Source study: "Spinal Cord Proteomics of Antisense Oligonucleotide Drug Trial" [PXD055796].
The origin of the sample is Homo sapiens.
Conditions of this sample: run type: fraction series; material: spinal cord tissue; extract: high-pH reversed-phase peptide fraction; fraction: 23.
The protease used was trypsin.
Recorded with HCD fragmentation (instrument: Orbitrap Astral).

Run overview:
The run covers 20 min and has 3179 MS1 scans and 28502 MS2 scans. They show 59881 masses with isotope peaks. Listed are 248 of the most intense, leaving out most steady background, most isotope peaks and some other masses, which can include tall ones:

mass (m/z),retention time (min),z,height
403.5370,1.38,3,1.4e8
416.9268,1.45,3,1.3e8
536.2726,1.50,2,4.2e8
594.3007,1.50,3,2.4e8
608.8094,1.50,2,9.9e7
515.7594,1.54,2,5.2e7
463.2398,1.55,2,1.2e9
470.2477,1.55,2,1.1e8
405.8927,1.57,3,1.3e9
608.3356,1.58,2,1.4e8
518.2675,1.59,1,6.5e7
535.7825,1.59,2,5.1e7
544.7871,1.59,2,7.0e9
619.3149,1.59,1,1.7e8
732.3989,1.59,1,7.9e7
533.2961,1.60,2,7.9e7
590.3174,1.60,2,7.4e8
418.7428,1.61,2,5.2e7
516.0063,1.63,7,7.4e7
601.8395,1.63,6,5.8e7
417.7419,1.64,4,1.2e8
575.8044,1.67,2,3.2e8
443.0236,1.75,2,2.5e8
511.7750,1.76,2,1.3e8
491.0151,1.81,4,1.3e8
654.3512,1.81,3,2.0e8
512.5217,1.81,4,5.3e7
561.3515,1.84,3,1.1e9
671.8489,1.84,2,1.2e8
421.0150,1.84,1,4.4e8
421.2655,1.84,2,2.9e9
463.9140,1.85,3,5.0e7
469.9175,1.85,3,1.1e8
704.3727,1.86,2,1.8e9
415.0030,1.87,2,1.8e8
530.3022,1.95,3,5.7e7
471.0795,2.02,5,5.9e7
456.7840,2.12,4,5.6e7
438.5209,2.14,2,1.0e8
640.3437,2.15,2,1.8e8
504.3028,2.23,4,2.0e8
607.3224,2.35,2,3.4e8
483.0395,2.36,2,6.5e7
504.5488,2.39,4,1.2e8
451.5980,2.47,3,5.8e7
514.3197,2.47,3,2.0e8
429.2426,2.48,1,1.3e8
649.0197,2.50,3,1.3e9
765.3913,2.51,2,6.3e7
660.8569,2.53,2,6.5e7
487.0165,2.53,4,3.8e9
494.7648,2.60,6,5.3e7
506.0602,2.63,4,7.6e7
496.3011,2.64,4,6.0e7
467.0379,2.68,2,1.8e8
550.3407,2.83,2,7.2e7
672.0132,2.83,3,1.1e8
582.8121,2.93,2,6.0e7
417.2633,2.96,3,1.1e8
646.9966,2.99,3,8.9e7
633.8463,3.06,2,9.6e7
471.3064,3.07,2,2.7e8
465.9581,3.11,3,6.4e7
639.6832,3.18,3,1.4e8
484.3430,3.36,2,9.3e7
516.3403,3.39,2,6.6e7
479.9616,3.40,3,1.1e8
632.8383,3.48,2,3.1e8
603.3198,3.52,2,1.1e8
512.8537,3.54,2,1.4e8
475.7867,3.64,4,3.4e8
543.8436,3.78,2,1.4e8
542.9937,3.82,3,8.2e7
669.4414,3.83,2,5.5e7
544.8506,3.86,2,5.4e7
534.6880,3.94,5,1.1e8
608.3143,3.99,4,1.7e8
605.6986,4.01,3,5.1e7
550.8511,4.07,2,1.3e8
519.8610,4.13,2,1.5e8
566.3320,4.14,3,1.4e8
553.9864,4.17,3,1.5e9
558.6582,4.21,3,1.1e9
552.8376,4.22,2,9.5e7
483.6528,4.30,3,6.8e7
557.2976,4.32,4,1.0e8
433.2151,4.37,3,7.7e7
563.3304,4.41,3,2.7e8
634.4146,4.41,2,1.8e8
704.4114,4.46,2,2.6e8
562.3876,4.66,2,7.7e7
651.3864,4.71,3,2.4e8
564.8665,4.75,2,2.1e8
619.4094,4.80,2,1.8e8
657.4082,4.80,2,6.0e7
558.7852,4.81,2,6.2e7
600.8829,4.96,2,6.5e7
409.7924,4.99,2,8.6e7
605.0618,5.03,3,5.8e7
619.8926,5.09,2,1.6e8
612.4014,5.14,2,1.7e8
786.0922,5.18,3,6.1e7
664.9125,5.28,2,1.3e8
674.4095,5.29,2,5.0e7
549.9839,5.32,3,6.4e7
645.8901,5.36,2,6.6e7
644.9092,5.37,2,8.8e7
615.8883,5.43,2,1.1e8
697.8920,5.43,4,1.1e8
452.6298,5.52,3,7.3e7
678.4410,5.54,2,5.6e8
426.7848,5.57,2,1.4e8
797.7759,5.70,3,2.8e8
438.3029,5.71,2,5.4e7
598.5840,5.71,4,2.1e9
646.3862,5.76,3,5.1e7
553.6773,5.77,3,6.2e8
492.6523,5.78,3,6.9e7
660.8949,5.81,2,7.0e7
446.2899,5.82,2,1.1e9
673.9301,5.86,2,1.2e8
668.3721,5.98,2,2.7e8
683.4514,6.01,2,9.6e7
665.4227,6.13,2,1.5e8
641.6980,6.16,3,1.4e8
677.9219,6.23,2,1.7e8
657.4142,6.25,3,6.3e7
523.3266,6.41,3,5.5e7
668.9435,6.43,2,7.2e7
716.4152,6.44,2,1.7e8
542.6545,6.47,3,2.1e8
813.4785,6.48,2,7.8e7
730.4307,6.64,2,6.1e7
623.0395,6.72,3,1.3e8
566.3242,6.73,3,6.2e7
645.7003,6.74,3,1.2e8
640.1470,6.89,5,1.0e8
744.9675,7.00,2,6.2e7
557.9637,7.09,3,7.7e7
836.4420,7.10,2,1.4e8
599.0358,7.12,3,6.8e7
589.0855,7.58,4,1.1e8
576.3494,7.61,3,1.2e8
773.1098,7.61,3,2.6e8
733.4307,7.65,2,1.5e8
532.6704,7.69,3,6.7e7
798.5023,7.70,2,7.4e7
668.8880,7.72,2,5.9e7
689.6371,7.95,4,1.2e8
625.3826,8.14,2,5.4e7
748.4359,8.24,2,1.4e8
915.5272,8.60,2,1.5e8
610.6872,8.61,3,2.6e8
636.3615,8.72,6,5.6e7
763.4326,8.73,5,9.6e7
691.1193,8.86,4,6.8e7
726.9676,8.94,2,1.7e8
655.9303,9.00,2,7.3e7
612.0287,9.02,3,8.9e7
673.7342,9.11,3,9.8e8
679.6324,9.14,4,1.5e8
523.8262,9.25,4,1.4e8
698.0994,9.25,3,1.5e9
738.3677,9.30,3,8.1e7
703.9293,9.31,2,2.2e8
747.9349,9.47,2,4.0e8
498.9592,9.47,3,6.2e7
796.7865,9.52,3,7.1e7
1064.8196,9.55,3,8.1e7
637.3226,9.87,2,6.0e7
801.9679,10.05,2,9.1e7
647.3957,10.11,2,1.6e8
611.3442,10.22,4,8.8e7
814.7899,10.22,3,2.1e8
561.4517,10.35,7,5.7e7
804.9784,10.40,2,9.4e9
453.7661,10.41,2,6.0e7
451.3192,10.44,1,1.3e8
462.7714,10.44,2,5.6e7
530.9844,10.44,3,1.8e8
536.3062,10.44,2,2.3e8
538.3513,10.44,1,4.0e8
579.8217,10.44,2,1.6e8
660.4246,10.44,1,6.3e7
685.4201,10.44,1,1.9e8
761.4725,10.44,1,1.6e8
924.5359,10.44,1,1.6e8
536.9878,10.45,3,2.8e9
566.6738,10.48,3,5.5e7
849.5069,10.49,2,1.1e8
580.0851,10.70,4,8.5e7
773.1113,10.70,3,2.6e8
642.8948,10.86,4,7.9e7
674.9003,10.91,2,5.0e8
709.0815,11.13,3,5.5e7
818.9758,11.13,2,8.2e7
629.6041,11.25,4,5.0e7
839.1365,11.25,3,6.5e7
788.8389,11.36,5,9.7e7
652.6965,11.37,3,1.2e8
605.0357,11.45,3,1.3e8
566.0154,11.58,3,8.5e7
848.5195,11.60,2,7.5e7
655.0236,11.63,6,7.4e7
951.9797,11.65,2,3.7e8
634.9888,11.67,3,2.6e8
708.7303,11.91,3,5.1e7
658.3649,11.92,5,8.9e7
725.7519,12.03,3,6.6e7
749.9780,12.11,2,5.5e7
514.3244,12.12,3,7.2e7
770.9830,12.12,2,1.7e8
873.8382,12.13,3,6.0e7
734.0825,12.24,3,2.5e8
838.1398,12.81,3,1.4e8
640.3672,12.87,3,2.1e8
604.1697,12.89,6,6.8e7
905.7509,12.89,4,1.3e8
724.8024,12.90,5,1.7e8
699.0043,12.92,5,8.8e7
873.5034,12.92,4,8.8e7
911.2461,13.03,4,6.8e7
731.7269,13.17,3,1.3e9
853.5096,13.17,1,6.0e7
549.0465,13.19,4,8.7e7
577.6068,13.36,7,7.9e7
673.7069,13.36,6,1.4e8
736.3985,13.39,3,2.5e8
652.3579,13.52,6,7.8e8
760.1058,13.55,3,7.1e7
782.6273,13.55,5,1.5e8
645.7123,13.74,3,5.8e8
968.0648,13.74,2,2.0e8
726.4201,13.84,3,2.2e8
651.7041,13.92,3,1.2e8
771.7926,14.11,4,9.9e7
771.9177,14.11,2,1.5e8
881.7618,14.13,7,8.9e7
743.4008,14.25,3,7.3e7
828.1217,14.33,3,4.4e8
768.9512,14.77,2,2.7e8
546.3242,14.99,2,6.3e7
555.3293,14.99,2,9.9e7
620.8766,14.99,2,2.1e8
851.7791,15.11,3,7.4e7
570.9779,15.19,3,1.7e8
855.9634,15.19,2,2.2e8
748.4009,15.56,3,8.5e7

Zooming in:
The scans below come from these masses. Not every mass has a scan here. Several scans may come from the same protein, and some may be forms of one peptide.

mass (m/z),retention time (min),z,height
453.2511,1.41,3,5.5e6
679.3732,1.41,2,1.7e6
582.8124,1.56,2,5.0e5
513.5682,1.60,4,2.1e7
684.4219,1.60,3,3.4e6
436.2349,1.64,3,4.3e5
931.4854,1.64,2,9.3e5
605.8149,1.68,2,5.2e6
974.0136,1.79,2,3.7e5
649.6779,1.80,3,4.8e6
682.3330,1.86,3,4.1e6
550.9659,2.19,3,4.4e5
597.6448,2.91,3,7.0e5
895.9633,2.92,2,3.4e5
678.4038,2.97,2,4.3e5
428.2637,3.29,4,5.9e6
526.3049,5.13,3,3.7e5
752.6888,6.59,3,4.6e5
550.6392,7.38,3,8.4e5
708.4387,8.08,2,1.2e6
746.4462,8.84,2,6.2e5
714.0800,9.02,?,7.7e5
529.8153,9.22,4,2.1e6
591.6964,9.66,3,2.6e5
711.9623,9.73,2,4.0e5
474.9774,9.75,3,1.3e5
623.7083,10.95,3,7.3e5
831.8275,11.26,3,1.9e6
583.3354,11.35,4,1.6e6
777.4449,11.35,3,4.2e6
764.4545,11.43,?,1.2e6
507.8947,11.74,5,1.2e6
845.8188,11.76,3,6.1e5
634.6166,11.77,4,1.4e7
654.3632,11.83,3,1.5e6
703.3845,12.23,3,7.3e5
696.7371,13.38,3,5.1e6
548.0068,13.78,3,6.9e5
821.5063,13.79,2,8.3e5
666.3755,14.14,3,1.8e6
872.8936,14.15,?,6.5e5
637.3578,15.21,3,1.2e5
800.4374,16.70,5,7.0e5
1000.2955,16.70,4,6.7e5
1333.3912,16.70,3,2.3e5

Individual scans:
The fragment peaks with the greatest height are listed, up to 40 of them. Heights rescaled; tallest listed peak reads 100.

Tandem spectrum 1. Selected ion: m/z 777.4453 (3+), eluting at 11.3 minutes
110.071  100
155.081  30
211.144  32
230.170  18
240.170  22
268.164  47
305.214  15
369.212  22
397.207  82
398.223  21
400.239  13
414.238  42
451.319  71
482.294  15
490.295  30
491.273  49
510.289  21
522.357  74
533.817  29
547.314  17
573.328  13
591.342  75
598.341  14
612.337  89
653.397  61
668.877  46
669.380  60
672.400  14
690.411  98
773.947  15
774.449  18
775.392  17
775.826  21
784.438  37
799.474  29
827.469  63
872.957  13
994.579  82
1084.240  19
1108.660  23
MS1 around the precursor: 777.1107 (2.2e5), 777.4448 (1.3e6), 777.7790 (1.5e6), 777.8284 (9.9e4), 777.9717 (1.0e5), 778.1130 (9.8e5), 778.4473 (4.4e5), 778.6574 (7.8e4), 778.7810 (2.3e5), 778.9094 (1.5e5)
Top hit: [+304.2071]-NATVHPGLELPLMMAK[+304.2071]
Est. probability: 0.99
Not ruled out: none in contention
What each peak is: y1 (451.32) | y2 (522.36) | y3 (653.40) | y4 (784.44) | y6 (994.58) | b2 (490.30) | b3 (591.34) | b4 (690.41) | b5 (827.47) | b5^2 (414.24) | b7^2 (491.27) | b9^2 (612.34) | b10^2 (668.88) | b12^2 (773.95) | b3-18 (573.33) | b4-18 (672.40) | a5 (799.47) | int PG (155.08) | int LP (211.14) | int PGL (268.16) | int PGLE (397.21) | int PGLEL (510.29) | immonium H (110.07) | intact tag (305.21) | b10^2 iso1 (669.38) | b12^2 iso1 (774.45)

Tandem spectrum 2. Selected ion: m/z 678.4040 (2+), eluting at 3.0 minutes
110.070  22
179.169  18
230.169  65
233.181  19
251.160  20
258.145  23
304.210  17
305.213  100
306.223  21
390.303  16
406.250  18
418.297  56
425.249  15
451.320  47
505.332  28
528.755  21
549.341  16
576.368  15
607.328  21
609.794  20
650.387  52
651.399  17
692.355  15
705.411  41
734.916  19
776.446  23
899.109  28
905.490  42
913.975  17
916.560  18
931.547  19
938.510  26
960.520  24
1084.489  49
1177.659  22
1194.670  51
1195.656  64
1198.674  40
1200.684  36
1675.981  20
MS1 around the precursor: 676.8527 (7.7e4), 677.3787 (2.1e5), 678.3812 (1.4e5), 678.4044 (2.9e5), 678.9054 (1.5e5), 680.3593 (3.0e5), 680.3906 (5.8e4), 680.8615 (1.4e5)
Top hit: [+304.2071]-LSAEAEK[+304.2071]
Est. probability: 0.80
Not ruled out: something unlisted, 0.20
What each peak is: y1 (451.32) | y3 (651.40) | y6 (938.51) | b1 (418.30) | b2 (505.33) | b3 (576.37) | b4 (705.41) | b5 (776.45) | b6 (905.49) | a1 (390.30) | intact tag (305.21)

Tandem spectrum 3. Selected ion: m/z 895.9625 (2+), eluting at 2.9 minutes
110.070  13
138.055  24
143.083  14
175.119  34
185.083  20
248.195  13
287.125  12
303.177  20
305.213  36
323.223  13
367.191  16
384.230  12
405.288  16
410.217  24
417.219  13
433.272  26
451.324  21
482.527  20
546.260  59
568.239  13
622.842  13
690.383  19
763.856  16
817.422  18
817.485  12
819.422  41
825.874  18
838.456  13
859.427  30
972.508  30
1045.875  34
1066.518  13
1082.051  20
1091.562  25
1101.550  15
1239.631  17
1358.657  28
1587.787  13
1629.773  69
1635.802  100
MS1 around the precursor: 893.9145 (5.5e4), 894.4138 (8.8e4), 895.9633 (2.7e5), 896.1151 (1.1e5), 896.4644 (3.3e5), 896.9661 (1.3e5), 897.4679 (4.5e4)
Top hit: [+304.2071]-QQEELLAEENQR
Est. probability: 0.99
Not ruled out: none in contention
What each peak is: y1 (175.12) | y2 (303.18) | y3 (417.22) | y4 (546.26) | y7 (859.43) | y8 (972.51) | y9 (1101.55) | y11 (1358.66) | b1 (433.27) | b4 (819.42) | intact tag (305.21)

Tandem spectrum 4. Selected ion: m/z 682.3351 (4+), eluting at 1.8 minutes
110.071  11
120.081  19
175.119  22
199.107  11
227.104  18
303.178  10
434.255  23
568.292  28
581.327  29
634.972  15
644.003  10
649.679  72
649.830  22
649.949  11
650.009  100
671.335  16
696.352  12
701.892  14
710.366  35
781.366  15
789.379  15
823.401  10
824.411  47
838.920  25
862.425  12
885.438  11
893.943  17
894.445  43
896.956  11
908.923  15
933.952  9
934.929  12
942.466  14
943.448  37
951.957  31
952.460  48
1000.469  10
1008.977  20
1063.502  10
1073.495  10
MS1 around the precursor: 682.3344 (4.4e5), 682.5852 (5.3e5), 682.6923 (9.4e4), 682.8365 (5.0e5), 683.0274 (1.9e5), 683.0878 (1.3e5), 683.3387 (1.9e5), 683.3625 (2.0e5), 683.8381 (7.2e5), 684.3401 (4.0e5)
Top hit: [+304.2071]-EFENPEVPREDQQQQHQQR
Est. probability: 0.99
Not ruled out: none in contention
What each peak is: y1 (175.12) | y2 (303.18) | y4 (568.29) | y5 (696.35) | y7 (952.46) | y12^2 (789.38) | y13^2 (838.92) | y15^3 (634.97) | y16^2 (1008.98) | y17^2 (1073.50) | b1 (434.26) | b2 (581.33) | b3 (710.37) | b4 (824.41) | b13^2 (951.96) | y8-17 (1063.50) | y16-17^2 (1000.47) | b13-17^2 (943.45) | int PE-28 (199.11) | int PE (227.10) | immonium H (110.07) | immonium F (120.08)

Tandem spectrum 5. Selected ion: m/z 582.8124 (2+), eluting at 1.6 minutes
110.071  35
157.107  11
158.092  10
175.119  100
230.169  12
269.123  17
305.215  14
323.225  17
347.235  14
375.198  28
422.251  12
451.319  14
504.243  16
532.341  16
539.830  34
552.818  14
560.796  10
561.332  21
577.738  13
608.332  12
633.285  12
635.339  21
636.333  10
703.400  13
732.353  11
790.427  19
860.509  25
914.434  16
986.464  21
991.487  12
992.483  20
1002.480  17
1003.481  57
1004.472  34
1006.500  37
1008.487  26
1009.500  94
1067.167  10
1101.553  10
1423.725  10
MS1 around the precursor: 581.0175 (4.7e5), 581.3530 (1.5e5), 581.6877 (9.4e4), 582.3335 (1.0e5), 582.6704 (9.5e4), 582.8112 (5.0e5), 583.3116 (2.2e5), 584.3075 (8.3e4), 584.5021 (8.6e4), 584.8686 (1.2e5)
Top hit: [+304.2071]-QVEEAER
Est. probability: 0.99
Not ruled out: none in contention
What each peak is: y1 (175.12) | y3 (375.20) | y4 (504.24) | y5 (633.29) | y6 (732.35) | b2 (532.34) | b4 (790.43) | y1-18 (157.11) | y1-17 (158.09) | intact tag (305.22)

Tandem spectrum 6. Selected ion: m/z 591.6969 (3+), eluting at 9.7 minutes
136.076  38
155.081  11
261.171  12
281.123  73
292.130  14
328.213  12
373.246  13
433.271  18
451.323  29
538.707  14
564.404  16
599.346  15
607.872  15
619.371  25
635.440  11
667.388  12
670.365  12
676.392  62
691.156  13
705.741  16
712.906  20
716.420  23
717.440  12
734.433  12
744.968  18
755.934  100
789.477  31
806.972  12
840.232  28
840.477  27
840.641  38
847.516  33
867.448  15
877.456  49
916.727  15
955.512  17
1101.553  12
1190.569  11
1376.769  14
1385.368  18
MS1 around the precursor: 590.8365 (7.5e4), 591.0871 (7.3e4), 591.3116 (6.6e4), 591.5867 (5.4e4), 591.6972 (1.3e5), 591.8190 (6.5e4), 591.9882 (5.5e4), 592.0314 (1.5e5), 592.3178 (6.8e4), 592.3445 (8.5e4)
Top hit: [+304.2071]-QTLSIYQALK[+304.2071]
Est. probability: 0.99
Not ruled out: none in contention
What each peak is: y1 (451.32) | y2 (564.40) | y3 (635.44) | b1 (433.27) | b4 (734.43) | b5 (847.52) | b4-18 (716.42) | immonium Y (136.08)

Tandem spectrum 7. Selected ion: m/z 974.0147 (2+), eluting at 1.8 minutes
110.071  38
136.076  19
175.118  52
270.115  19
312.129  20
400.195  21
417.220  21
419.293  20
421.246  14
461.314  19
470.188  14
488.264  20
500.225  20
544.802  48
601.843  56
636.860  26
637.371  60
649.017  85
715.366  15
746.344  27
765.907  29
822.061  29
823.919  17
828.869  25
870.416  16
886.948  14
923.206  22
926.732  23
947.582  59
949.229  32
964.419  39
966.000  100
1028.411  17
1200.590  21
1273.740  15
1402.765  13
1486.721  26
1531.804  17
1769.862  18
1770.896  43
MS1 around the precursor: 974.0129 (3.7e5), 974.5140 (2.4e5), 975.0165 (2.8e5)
Top hit: [+304.2071]-RQQEELLAEENQR
Est. probability: 0.99
Not ruled out: none in contention
What each peak is: y1 (175.12) | y3 (417.22) | y6 (746.34) | y12 (1486.72) | b1 (461.31) | b6^2 (544.80) | b8^2 (636.86) | b10^2 (765.91) | b12^2 (886.95) | y3-17 (400.20)

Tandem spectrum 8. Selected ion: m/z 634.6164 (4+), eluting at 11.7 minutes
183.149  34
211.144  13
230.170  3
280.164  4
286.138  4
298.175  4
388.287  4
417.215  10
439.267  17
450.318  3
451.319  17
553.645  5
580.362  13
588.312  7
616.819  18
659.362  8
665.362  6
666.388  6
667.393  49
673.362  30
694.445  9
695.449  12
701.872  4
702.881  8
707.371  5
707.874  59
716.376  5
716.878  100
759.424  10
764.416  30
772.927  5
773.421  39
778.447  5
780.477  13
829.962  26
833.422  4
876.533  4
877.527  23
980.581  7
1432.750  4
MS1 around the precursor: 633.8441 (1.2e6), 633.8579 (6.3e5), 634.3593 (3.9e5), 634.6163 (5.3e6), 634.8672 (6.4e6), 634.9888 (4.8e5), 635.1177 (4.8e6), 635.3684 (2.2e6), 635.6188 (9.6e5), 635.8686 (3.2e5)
Top hit: [+304.2071]-C[+57.0215]RPDQLTGLSLLPLSEK[+304.2071]
Est. probability: 0.99
Not ruled out: none in contention
What each peak is: y1 (451.32) | y2 (580.36) | y3 (667.39) | y4 (780.48) | y5 (877.53) | y5^2 (439.27) | b4 (833.42) | b4^2 (417.22) | b7^2 (588.31) | b8^2 (616.82) | b9^2 (673.36) | b10 (1432.75) | b10^2 (716.88) | b11^2 (773.42) | b12^2 (829.96) | b10-18^2 (707.87) | b11-18^2 (764.42) | int LP-28 (183.15) | int LP (211.14) | int PLS-18 (280.16) | int PLS (298.18)

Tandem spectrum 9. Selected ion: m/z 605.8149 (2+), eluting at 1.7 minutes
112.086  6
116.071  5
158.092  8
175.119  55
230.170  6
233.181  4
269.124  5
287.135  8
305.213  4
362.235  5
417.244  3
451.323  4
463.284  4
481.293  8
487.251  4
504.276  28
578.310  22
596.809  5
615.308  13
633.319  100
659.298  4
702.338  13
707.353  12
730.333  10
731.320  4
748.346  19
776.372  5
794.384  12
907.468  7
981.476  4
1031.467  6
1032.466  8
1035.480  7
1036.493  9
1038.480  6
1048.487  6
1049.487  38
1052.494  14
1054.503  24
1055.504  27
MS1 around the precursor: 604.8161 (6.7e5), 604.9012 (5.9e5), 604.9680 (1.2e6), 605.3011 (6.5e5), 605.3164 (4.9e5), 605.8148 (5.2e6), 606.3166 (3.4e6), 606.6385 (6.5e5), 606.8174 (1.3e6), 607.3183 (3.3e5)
Top hit: [+304.2071]-ASDESLER
Est. probability: 0.50
Not ruled out: [+304.2071]-ASDSELER, 0.25; something unlisted, 0.25
The order of two neighbouring residues is in doubt.
What each peak is for the first candidate: y1 (175.12) | y3 (417.24) | y4 (504.28) | y5 (633.32) | y6 (748.35) | b2 (463.28) | b3 (578.31) | b4 (707.35) | b5 (794.38) | b6 (907.47) | y1-17 (158.09) | y2-17 (287.14) | y4-17 (487.25) | y5-18 (615.31) | y6-18 (730.33) | y6-17 (731.32) | b5-18 (776.37) | p-18^2 (596.81) | immonium R-17 (112.09) | intact tag (305.21)

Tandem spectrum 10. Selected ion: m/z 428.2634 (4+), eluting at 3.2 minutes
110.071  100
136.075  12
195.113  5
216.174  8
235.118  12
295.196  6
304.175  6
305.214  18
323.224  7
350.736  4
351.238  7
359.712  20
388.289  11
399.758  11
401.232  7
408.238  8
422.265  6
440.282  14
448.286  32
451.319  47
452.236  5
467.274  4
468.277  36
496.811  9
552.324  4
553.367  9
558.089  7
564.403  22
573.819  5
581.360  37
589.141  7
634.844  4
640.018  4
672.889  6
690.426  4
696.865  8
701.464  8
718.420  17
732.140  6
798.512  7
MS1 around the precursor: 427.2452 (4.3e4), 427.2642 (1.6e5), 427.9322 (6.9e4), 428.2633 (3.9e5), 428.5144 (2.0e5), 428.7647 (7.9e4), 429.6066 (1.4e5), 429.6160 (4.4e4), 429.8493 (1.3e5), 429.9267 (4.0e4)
Top hit: [+304.2071]-YLHPPPHLK[+304.2071]
Est. probability: 0.99
Not ruled out: none in contention
What each peak is: y1 (451.32) | y2 (564.40) | y3 (701.46) | y3^2 (351.24) | y4 (798.51) | y4^2 (399.76) | y5^2 (448.29) | y6^2 (496.81) | b1 (468.28) | b2 (581.36) | b3 (718.42) | b3^2 (359.71) | b4^2 (408.24) | b7^2 (573.82) | a1 (440.28) | a2 (553.37) | a3 (690.43) | int PP (195.11) | int HP (235.12) | immonium H (110.07) | immonium Y (136.08) | intact tag (305.21)

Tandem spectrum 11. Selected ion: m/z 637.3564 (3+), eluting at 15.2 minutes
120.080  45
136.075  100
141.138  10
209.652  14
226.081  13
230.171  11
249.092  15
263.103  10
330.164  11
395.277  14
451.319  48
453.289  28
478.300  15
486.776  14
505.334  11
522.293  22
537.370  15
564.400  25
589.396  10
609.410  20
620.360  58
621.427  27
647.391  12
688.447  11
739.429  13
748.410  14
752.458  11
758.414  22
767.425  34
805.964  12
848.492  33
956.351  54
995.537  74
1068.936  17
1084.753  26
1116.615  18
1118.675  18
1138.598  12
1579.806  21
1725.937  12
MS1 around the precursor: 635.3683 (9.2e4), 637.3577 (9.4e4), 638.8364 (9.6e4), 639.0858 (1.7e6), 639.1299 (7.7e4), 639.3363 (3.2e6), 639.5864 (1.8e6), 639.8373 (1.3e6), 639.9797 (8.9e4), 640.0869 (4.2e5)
Top hit: [+304.2071]-ISDFLDYMGIK[+304.2071]
Est. probability: 0.99
Not ruled out: none in contention
What each peak is: y1 (451.32) | y2 (564.40) | y3 (621.43) | y4 (752.46) | b2 (505.33) | b3 (620.36) | b4 (767.43) | b6 (995.54) | a4 (739.43) | int DF (263.10) | immonium F (120.08) | immonium Y (136.08)

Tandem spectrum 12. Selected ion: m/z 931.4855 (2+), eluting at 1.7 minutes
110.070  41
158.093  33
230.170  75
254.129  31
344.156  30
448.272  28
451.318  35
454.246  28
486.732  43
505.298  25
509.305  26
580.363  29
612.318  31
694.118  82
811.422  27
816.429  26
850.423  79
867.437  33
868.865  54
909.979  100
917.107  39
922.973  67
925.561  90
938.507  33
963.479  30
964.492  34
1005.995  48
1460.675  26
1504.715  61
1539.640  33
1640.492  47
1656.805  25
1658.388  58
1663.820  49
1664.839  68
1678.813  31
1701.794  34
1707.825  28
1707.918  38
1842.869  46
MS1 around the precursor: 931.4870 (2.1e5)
Top hit: [+304.2071]-AEEESRSTSEK[+304.2071] selected as M+1
Est. probability: 0.50
Not ruled out: something unlisted, 0.50
What each peak is: y1 (451.32) | y2 (580.36) | b2 (505.30) | b5 (850.42)

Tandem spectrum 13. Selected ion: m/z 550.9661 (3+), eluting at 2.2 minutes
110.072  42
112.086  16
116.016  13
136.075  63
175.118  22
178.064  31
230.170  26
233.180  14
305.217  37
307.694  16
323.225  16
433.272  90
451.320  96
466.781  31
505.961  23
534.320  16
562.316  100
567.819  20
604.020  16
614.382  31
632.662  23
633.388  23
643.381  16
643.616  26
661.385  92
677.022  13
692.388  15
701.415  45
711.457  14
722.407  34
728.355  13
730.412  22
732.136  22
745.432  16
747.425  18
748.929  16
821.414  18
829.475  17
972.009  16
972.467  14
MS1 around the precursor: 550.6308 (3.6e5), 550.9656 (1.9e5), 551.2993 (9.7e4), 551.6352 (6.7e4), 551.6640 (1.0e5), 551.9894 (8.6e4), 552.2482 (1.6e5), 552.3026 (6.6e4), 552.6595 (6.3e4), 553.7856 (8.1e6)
Top hit: [+304.2071]-QEVC[+57.0215]QSYK[+304.2071] selected as M+1
Est. probability: 0.99
Not ruled out: none in contention
What each peak is: y1 (451.32) | y2 (614.38) | y2^2 (307.69) | y3 (701.42) | y4 (829.48) | b1 (433.27) | b2 (562.32) | b3 (661.39) | b4 (821.41) | a2 (534.32) | a3 (633.39) | immonium Y (136.08) | intact tag (305.22)

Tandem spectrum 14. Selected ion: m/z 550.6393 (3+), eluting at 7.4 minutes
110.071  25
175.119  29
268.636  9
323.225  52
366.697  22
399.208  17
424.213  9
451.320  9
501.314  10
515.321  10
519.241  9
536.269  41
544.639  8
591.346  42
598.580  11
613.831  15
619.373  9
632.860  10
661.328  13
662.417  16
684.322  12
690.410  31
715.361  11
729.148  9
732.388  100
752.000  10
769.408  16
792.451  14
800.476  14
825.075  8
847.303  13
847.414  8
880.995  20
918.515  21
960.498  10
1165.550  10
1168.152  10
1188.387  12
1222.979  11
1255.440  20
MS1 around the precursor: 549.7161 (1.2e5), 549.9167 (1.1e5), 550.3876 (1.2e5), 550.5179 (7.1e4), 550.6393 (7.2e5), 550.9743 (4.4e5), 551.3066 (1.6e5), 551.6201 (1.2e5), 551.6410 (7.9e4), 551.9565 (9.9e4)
Top hit: [+304.2071]-ATGGVIDPVHSHR
Est. probability: 0.99
Not ruled out: none in contention
What each peak is: y1 (175.12) | y3 (399.21) | y4 (536.27) | y4^2 (268.64) | y6 (732.39) | y6^2 (366.70) | y7 (847.41) | y7^2 (424.21) | y8 (960.50) | b4 (591.35) | b5 (690.41) | b7 (918.52) | y4-17 (519.24) | y6-17 (715.36) | a5 (662.42) | p-18^3 (544.64) | immonium H (110.07)

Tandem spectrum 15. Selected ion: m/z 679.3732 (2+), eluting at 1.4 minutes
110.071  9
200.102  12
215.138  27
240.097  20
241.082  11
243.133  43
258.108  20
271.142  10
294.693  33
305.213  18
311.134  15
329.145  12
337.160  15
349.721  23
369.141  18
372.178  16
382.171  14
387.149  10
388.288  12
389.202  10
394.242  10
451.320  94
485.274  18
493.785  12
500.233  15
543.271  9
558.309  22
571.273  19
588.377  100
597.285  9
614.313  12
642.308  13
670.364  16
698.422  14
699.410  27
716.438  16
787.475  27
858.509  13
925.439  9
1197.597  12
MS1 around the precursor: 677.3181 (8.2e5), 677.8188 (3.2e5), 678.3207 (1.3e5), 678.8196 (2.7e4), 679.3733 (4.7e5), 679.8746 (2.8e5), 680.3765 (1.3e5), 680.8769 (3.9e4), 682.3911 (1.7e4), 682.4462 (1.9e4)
Top hit: LEEQAAQHK[+304.2071]
Est. probability: 0.99
Not ruled out: none in contention
What each peak is: y1 (451.32) | y2 (588.38) | y3 (716.44) | y4 (787.48) | y4^2 (394.24) | y5 (858.51) | y6^2 (493.79) | y7^2 (558.31) | b2 (243.13) | b3 (372.18) | b4 (500.23) | b5 (571.27) | b6 (642.31) | y3-18 (698.42) | y3-17 (699.41) | y6-17^2 (485.27) | y8-17^2 (614.31) | a2 (215.14) | p-18^2 (670.36) | int QA (200.10) | int EQ-18 (240.10) | int EQ (258.11) | int QAA (271.14) | int EQA-18 (311.13) | int EQA (329.15) | int AQH (337.16) | int EEQ-18 (369.14) | int EEQ (387.15) | immonium H (110.07) | intact tag (305.21)

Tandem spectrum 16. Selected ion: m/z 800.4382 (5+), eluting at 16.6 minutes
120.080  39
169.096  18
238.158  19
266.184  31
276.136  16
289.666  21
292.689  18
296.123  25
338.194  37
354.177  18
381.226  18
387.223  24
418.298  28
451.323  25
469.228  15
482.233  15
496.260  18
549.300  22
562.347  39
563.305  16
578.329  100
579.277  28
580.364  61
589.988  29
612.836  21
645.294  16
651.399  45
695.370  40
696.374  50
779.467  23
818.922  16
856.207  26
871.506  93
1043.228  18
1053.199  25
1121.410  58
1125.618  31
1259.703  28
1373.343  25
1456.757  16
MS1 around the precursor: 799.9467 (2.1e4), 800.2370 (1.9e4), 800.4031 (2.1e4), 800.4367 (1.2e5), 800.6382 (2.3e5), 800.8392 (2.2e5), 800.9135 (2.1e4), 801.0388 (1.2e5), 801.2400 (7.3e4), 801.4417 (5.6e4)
Top hit: [+304.2071]-LC[+57.0215]PPVPGQALLDLVVSPPAPTDPSFAQFQAEK[+304.2071]
Est. probability: 0.90
Not ruled out: none in contention
What each peak is: y1 (451.32) | y2 (580.36) | y3 (651.40) | y4 (779.47) | y7 (1125.62) | y7^2 (563.31) | y10 (1456.76) | b1 (418.30) | b2 (578.33) | b5 (871.51) | y2-18 (562.35) | y4-18^2 (381.23) | int PA (169.10) | int QF (276.14) | int PGQA (354.18) | int PPAPTD (579.28) | immonium F (120.08)

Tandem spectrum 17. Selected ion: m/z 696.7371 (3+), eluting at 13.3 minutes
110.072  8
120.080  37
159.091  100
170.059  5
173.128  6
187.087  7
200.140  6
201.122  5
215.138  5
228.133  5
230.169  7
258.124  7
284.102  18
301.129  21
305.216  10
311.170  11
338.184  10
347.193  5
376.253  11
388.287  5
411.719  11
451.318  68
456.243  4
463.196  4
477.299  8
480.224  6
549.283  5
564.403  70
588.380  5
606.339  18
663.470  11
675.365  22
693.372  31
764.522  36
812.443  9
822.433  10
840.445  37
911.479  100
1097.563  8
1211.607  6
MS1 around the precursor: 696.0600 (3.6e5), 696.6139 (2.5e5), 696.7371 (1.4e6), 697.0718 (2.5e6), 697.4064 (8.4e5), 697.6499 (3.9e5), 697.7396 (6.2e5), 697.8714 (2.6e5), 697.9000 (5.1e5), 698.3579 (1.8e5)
Top hit: [+304.2071]-ATESFAWNITVLK[+304.2071]
Est. probability: 0.99
Not ruled out: none in contention
What each peak is: y1 (451.32) | y2 (564.40) | y3 (663.47) | y4 (764.52) | b1 (376.25) | b2 (477.30) | b3 (606.34) | b4 (693.37) | b5 (840.45) | b6 (911.48) | b7 (1097.56) | b8 (1211.61) | b4-18 (675.37) | b5-18 (822.43) | a5 (812.44) | int TV-28 (173.13) | int NI-28 (200.14) | int TV (201.12) | int IT (215.14) | int NI (228.13) | int AW (258.12) | int WN (301.13) | immonium F (120.08) | immonium W (159.09) | intact tag (305.22)

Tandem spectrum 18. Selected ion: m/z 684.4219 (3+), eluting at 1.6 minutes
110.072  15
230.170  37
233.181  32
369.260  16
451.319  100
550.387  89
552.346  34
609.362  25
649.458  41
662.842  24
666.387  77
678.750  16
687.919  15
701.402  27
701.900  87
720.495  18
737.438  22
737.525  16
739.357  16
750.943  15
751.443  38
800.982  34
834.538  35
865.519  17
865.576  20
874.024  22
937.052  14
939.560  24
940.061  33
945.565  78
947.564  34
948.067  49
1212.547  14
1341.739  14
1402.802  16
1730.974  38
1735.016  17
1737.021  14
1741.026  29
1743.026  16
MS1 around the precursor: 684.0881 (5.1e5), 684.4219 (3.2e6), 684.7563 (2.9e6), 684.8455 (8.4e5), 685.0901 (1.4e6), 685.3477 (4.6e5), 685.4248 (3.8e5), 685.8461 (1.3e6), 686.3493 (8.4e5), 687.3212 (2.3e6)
Top hit: [+304.2071]-K[+304.2071]QTHNNAVVK[+304.2071]
Est. probability: 0.99
Not ruled out: none in contention
What each peak is: y1 (451.32) | y2 (550.39) | y3 (649.46) | y4 (720.50) | y5 (834.54) | b1 (737.53) | b1^2 (369.26) | b2 (865.58) | b4^2 (552.35) | b5^2 (609.36) | b6^2 (666.39) | b7 (1402.80) | b7^2 (701.90) | b8^2 (751.44) | b9^2 (800.98) | p-17^3 (678.75) | immonium H (110.07)

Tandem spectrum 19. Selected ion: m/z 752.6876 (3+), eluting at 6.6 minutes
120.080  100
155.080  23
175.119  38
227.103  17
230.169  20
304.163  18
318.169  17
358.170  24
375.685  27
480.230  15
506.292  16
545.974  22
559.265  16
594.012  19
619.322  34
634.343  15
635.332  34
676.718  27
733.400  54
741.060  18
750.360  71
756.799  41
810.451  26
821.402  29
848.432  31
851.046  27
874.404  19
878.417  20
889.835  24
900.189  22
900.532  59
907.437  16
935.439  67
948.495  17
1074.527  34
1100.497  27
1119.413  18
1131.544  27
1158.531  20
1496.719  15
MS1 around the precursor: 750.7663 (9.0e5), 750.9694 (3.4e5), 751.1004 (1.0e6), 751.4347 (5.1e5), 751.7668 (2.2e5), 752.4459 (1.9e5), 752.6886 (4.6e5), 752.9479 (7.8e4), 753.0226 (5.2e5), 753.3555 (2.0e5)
Top hit: [+304.2071]-DSQDAGGFGPEDRLMAER selected as M+1
Est. probability: 0.85
Not ruled out: something unlisted, 0.15
What each peak is: y1 (175.12) | y2 (304.16) | y5 (619.32) | b3 (635.33) | b4 (750.36) | b5 (821.40) | b6 (878.42) | b7 (935.44) | y3-17 (358.17) | immonium F (120.08)

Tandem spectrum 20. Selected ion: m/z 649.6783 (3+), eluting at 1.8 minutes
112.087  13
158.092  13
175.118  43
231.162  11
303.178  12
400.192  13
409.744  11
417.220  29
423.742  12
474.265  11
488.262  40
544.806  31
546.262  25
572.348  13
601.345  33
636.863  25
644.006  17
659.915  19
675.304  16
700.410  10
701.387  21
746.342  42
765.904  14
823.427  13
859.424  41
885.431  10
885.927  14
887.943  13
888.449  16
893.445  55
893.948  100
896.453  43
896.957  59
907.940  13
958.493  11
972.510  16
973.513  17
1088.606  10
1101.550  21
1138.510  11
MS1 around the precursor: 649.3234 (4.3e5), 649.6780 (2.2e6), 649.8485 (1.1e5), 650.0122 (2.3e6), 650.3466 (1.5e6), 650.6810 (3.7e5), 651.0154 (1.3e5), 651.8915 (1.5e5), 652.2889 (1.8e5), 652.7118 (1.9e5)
The same neutral mass as scan 7, at another charge and at about the same time. Recurring here: that scan's b6^2, b8^2, b10^2, y1, y3 and y6.
Top hit: [+304.2071]-RQQEELLAEENQR
Est. probability: 0.99
Not ruled out: none in contention
What each peak is: y1 (175.12) | y2 (303.18) | y3 (417.22) | y4 (546.26) | y5 (675.30) | y6 (746.34) | y7 (859.42) | y8 (972.51) | y9 (1101.55) | b1^2 (231.16) | b4^2 (423.74) | b5^2 (488.26) | b6 (1088.61) | b6^2 (544.81) | b7^2 (601.35) | b8^2 (636.86) | b9^2 (701.39) | b10^2 (765.90) | y1-17 (158.09) | y3-17 (400.19) | b2-17 (572.35) | b3-17 (700.41) | b5-17 (958.49) | p-17^3 (644.01) | immonium R-17 (112.09) | y8 iso1 (973.51)

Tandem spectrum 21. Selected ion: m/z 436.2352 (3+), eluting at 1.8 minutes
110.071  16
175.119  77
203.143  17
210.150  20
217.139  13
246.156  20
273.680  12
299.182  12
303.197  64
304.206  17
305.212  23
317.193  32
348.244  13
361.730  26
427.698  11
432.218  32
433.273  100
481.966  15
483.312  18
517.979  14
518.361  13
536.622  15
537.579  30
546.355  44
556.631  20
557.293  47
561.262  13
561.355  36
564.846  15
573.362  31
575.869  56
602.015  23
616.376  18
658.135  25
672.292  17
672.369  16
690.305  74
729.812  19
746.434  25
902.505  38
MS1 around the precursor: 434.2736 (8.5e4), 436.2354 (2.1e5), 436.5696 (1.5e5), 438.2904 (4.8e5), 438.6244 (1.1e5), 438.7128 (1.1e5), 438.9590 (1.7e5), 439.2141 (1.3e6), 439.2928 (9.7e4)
Top hit: [+304.2071]-QLAEEDAAR
Est. probability: 0.99
Not ruled out: none in contention
What each peak is: y1 (175.12) | y2 (246.16) | y3 (317.19) | y4 (432.22) | y5 (561.26) | y6 (690.31) | b1 (433.27) | b2 (546.36) | b4 (746.43) | y3-18 (299.18) | y6-18 (672.29) | a2 (518.36) | intact tag (305.21)

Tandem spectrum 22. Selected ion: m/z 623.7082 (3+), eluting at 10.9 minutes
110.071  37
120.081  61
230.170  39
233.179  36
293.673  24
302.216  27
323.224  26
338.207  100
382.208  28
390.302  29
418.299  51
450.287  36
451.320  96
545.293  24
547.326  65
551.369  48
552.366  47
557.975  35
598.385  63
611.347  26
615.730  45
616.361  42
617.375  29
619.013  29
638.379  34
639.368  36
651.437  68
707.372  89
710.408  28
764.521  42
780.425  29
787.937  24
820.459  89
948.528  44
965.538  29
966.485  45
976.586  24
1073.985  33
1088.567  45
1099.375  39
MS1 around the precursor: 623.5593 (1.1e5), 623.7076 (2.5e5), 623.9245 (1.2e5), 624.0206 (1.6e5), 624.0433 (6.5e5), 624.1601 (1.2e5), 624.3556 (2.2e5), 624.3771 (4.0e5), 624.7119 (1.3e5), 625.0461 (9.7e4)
Top hit: [+304.2071]-LEC[+57.0215]LQ[+0.9840]RIVTK[+304.2071]
Est. probability: 0.90
Not ruled out: none in contention
What each peak is: y1 (451.32) | y2 (552.37) | y3 (651.44) | y4 (764.52) | b1 (418.30) | b3 (707.37) | b4 (820.46) | b6-17 (1088.57) | a1 (390.30)

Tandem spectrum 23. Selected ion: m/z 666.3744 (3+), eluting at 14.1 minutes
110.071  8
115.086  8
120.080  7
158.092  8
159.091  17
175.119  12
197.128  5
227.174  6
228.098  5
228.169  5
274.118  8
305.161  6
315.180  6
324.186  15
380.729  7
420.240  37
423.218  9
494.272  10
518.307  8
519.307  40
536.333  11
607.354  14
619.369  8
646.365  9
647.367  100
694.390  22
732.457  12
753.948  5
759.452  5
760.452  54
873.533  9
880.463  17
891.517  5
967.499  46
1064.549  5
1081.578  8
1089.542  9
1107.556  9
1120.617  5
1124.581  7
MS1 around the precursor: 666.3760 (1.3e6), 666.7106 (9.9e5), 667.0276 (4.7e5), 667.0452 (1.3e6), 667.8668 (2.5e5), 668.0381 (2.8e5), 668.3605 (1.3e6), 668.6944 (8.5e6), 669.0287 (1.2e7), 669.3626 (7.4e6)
Top hit: [+304.2071]-DVQLIR[+0.9840]SWSLATFR
Est. probability: 0.90
Not ruled out: none in contention
What each peak is: y1 (175.12) | y4 (494.27) | y5 (607.35) | y6 (694.39) | y7 (880.46) | y8 (967.50) | y9 (1124.58) | b1 (420.24) | b2 (519.31) | b3 (647.37) | b4 (760.45) | b5 (873.53) | y1-17 (158.09) | y2-17 (305.16) | y9-17 (1107.56) | a3 (619.37) | a4 (732.46) | int LI (227.17) | int SW (274.12) | immonium F (120.08) | immonium W (159.09)

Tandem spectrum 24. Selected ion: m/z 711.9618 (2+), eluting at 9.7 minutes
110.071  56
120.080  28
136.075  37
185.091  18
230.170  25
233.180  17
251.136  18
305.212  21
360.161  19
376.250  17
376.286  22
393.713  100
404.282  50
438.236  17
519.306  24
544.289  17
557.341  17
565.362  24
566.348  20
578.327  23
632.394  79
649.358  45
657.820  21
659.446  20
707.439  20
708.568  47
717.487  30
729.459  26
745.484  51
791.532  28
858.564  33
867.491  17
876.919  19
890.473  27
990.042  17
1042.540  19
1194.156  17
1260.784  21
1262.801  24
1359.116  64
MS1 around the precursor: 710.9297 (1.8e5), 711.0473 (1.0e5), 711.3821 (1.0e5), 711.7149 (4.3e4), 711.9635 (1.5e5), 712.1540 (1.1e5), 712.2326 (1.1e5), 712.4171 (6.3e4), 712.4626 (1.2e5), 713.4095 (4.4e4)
Top hit: [+304.2071]-VDLLINK[+304.2071]
Est. probability: 0.90
Not ruled out: none in contention
What each peak is: y2 (565.36) | y4 (791.53) | b1 (404.28) | b2 (519.31) | b3 (632.39) | b4 (745.48) | b5 (858.56) | a1 (376.29) | a4 (717.49)

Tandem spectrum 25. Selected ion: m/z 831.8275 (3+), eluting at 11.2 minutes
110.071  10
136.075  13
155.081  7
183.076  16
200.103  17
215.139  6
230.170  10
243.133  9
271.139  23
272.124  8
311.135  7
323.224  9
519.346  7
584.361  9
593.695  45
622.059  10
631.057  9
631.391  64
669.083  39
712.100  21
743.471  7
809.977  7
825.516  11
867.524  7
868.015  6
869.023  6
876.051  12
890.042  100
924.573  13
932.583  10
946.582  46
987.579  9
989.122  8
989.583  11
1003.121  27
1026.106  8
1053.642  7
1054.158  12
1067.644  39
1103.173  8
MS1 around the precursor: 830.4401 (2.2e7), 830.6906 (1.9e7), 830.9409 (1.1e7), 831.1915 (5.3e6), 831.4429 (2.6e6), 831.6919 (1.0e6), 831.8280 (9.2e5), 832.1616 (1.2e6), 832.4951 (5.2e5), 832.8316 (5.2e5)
Top hit: [+304.2071]-K[+304.2071]GIIRPGTAFELLEAQAA
Est. probability: 0.90
Not ruled out: none in contention
What each peak is: b10^2 (825.52) | b11^2 (890.04) | b12^2 (946.58) | b13^2 (1003.12) | b14^2 (1067.64) | b15^2 (1103.17) | y3-18 (271.14) | y3-17 (272.12) | b9-17^2 (743.47)

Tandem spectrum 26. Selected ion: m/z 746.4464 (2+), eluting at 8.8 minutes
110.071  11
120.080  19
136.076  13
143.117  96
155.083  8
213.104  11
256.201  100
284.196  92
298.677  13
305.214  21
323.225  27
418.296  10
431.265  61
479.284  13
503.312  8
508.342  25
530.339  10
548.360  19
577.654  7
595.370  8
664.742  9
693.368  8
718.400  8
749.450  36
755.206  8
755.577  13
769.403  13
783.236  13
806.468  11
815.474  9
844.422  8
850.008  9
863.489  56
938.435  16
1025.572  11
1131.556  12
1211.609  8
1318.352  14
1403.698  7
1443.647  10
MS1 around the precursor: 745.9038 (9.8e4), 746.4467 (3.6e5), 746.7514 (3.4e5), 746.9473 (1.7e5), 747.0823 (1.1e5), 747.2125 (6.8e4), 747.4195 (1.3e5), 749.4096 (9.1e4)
Top hit: none found

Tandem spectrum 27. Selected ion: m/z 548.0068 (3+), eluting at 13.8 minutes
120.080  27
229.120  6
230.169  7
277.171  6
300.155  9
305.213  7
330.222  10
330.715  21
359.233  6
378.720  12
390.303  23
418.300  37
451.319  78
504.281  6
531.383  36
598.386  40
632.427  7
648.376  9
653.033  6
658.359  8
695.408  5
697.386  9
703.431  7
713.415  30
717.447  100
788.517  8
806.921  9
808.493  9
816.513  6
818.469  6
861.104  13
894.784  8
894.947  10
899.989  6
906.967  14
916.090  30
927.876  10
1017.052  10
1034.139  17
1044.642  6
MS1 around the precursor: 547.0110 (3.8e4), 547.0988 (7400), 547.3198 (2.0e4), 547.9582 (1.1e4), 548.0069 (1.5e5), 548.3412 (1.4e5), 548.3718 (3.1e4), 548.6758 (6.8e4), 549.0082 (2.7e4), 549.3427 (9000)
Top hit: [+304.2071]-LIEGVLDFK[+304.2071]
Est. probability: 0.99
Not ruled out: none in contention
What each peak is: y1 (451.32) | y2 (598.39) | y3 (713.42) | b1 (418.30) | b2 (531.38) | b4 (717.45) | b5 (816.51) | b7 (1044.64) | y3-18 (695.41) | y4-18 (808.49) | a1 (390.30) | a3 (632.43) | a5 (788.52) | int LD (229.12) | int IEG (300.16) | immonium F (120.08) | intact tag (305.21)

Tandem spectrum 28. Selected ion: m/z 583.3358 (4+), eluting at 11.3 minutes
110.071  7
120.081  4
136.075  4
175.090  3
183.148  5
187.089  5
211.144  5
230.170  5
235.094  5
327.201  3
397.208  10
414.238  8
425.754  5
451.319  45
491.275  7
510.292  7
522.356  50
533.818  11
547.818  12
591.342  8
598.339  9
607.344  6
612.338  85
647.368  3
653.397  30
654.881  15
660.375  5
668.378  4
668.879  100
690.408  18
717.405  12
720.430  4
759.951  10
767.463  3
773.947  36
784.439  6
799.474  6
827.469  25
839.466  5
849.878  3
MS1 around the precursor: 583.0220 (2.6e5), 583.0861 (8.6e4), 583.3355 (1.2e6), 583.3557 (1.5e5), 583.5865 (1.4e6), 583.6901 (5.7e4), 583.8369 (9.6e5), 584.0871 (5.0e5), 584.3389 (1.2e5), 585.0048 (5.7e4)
Same neutral mass as scan 1, at another charge and at about the same time. Recurring here: that scan's b7^2, b9^2, b10^2, b12^2, y1, y2, y3 and y4.
Top hit: [+304.2071]-NATVHPGLELPLMMAK[+304.2071]
Est. probability: 0.99
Not ruled out: none in contention
What each peak is: y1 (451.32) | y2 (522.36) | y3 (653.40) | y3^2 (327.20) | y4 (784.44) | b3 (591.34) | b4 (690.41) | b5 (827.47) | b5^2 (414.24) | b7^2 (491.28) | b8^2 (547.82) | b9^2 (612.34) | b10^2 (668.88) | b11^2 (717.41) | b12^2 (773.95) | b13^2 (839.47) | a5 (799.47) | int LP-28 (183.15) | int LP (211.14) | int PGLE (397.21) | int PGLEL (510.29) | int PGLELP (607.34) | immonium H (110.07)

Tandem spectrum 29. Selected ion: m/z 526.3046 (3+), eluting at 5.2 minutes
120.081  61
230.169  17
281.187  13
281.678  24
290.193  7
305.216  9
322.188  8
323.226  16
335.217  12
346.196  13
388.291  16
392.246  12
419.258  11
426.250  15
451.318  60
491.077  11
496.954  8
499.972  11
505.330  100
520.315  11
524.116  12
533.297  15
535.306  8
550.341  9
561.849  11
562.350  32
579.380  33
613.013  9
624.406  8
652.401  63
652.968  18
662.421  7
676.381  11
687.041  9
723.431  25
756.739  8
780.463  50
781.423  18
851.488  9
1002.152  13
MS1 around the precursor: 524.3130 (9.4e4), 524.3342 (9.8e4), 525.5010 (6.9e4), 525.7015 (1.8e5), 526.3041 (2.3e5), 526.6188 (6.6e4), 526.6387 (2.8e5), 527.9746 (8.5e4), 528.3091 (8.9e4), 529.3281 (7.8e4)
Top hit: [+304.2071]-SLFQAM[+15.9949]QK[+304.2071]
Est. probability: 0.99
Not ruled out: none in contention
What each peak is: y1 (451.32) | y2 (579.38) | y2^2 (290.19) | b1 (392.25) | b2 (505.33) | b3 (652.40) | b4 (780.46) | b5 (851.49) | y2-17 (562.35) | y2-17^2 (281.68) | a3 (624.41) | immonium F (120.08) | intact tag (305.22)

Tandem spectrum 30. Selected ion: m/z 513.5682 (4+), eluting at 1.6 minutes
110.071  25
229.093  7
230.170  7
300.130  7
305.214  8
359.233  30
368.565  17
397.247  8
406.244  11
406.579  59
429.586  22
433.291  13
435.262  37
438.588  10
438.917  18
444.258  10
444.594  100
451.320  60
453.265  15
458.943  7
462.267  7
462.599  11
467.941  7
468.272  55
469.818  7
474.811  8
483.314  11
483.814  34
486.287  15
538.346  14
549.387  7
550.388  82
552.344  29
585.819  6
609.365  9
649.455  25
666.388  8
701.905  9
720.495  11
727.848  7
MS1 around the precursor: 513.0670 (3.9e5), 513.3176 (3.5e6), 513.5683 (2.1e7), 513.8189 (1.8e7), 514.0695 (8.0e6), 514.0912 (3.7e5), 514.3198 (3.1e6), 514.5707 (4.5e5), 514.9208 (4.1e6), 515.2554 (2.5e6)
The same neutral mass as scan 18, at another charge and at about the same time. Shared peaks include that scan's b4^2, b5^2, b6^2, b7^2, y1, y2, y3 and y4.
Top hit: [+304.2071]-K[+304.2071]QTHNNAVVK[+304.2071]
Est. probability: 0.99
Not ruled out: none in contention
What each peak is: y1 (451.32) | y2 (550.39) | y3 (649.46) | y4 (720.50) | y9^3 (438.92) | b2^2 (433.29) | b3^2 (483.81) | b4^2 (552.34) | b4^3 (368.57) | b5^2 (609.37) | b5^3 (406.58) | b6^2 (666.39) | b6^3 (444.59) | b7^2 (701.91) | b7^3 (468.27) | b3-18^2 (474.81) | int NN (229.09) | int NNA (300.13) | immonium H (110.07) | intact tag (305.21)

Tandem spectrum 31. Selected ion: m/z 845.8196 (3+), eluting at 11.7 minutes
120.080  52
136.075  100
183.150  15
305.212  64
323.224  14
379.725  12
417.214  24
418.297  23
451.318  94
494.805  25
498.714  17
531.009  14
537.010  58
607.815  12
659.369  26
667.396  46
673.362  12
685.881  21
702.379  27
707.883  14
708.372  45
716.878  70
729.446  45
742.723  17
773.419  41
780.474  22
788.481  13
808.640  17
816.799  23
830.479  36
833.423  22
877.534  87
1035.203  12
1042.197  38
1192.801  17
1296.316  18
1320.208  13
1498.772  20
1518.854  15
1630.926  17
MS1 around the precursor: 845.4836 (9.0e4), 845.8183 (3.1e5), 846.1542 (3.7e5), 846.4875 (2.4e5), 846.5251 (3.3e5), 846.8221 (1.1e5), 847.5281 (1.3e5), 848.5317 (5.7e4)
Same neutral mass as scan 8, at another charge and at about the same time. Recurring here: scan 8's b4^2, b9^2, b10^2, b11^2, y1, y3, y4 and y5.
Top hit: [+304.2071]-C[+57.0215]RPDQLTGLSLLPLSEK[+304.2071]
Est. probability: 0.99
Not ruled out: none in contention
What each peak is: y1 (451.32) | y3 (667.40) | y4 (780.47) | y5 (877.53) | b4 (833.42) | b4^2 (417.21) | b9^2 (673.36) | b10^2 (716.88) | b11^2 (773.42) | b8-18^2 (607.82) | intact tag (305.21)

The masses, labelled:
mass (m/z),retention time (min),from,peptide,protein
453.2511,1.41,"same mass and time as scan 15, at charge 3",LEEQAAQHK[+304.2071],PLEC
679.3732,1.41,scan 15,LEEQAAQHK[+304.2071],PLEC
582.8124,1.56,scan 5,[+304.2071]-QVEEAER,PLEC
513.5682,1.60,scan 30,[+304.2071]-K[+304.2071]QTHNNAVVK[+304.2071],HK1
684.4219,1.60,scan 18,[+304.2071]-K[+304.2071]QTHNNAVVK[+304.2071],HK1
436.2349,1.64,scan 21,[+304.2071]-QLAEEDAAR,PLEC
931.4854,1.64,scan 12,[+304.2071]-AEEESRSTSEK[+304.2071] selected as M+1 (only a guess),"PLEC, if the peptide is right"
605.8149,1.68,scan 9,[+304.2071]-ASDESLER (uncertain),-
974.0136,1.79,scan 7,[+304.2071]-RQQEELLAEENQR,PLEC
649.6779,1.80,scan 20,[+304.2071]-RQQEELLAEENQR,PLEC
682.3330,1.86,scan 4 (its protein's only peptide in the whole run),[+304.2071]-EFENPEVPREDQQQQHQQR,RAD21 (rests on one peptide)
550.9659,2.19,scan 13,[+304.2071]-QEVC[+57.0215]QSYK[+304.2071] selected as M+1,ANXA6
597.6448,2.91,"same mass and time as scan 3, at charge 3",[+304.2071]-QQEELLAEENQR,PLEC
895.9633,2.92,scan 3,[+304.2071]-QQEELLAEENQR,PLEC
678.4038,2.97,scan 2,[+304.2071]-LSAEAEK[+304.2071] (uncertain),"PLEC, if the peptide is right"
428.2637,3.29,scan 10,[+304.2071]-YLHPPPHLK[+304.2071],MBNL1 (or a close relative)
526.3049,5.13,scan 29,[+304.2071]-SLFQAM[+15.9949]QK[+304.2071],PLEC (or a close relative)
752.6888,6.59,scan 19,[+304.2071]-DSQDAGGFGPEDRLMAER selected as M+1,PLEC
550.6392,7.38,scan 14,[+304.2071]-ATGGVIDPVHSHR,PLEC (or a close relative)
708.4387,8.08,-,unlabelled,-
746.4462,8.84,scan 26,unlabelled,-
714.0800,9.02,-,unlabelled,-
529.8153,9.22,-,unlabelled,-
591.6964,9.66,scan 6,[+304.2071]-QTLSIYQALK[+304.2071],PLEC
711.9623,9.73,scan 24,[+304.2071]-VDLLINK[+304.2071],SCP2
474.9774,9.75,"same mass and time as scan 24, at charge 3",[+304.2071]-VDLLINK[+304.2071],SCP2
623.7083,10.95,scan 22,[+304.2071]-LEC[+57.0215]LQ[+0.9840]RIVTK[+304.2071],PLEC
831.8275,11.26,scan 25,[+304.2071]-K[+304.2071]GIIRPGTAFELLEAQAA,PLEC
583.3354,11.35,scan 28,[+304.2071]-NATVHPGLELPLMMAK[+304.2071],PRPSAP1
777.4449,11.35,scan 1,[+304.2071]-NATVHPGLELPLMMAK[+304.2071],PRPSAP1
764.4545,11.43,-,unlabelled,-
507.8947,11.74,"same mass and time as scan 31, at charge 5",[+304.2071]-C[+57.0215]RPDQLTGLSLLPLSEK[+304.2071],PLEC
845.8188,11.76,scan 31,[+304.2071]-C[+57.0215]RPDQLTGLSLLPLSEK[+304.2071],PLEC
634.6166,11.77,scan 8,[+304.2071]-C[+57.0215]RPDQLTGLSLLPLSEK[+304.2071],PLEC
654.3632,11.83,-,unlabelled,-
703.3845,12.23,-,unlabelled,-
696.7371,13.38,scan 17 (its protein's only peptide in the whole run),[+304.2071]-ATESFAWNITVLK[+304.2071],PLCL1 (rests on one peptide)
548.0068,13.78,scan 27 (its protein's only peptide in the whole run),[+304.2071]-LIEGVLDFK[+304.2071],CRAT (rests on one peptide)
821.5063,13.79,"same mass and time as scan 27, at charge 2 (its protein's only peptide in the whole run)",[+304.2071]-LIEGVLDFK[+304.2071],CRAT (rests on one peptide)
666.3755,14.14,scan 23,[+304.2071]-DVQLIR[+0.9840]SWSLATFR,PLEC
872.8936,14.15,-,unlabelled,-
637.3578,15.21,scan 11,[+304.2071]-ISDFLDYMGIK[+304.2071],HK1
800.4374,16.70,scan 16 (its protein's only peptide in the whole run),[+304.2071]-LC[+57.0215]PPVPGQALLDLVVSPPAPTDPSFAQFQAEK[+304.2071],GPT (rests on one peptide)
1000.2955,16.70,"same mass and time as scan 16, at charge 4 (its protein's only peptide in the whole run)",[+304.2071]-LC[+57.0215]PPVPGQALLDLVVSPPAPTDPSFAQFQAEK[+304.2071],GPT (rests on one peptide)
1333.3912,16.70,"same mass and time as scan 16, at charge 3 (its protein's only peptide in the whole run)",[+304.2071]-LC[+57.0215]PPVPGQALLDLVVSPPAPTDPSFAQFQAEK[+304.2071],GPT (rests on one peptide)

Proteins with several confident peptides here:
- Scans 3, 5, 6, 7, 8, 14, 15, 19, 20, 21, 22, 23, 25, 29 and 31: 13 peptides of Plectin (PLEC, Q15149). These scans cover residues 528-537, 1039-1052, 1076-1093, 1955-1963, 2017-2025, 2247-2253, 2718-2730, 2924-2931, 2948-2960, 3336-3352, 3839-3848 and 4092-4109 of its 4684 residues. 2 of the peptides could also come from a close relative. Scans 2 and 12 may belong here too.
- Scans 11, 18 and 30: 2 peptides of Hexokinase-1 (HK1, P19367). These scans cover residues 501-510 and 582-592 of its 917 residues.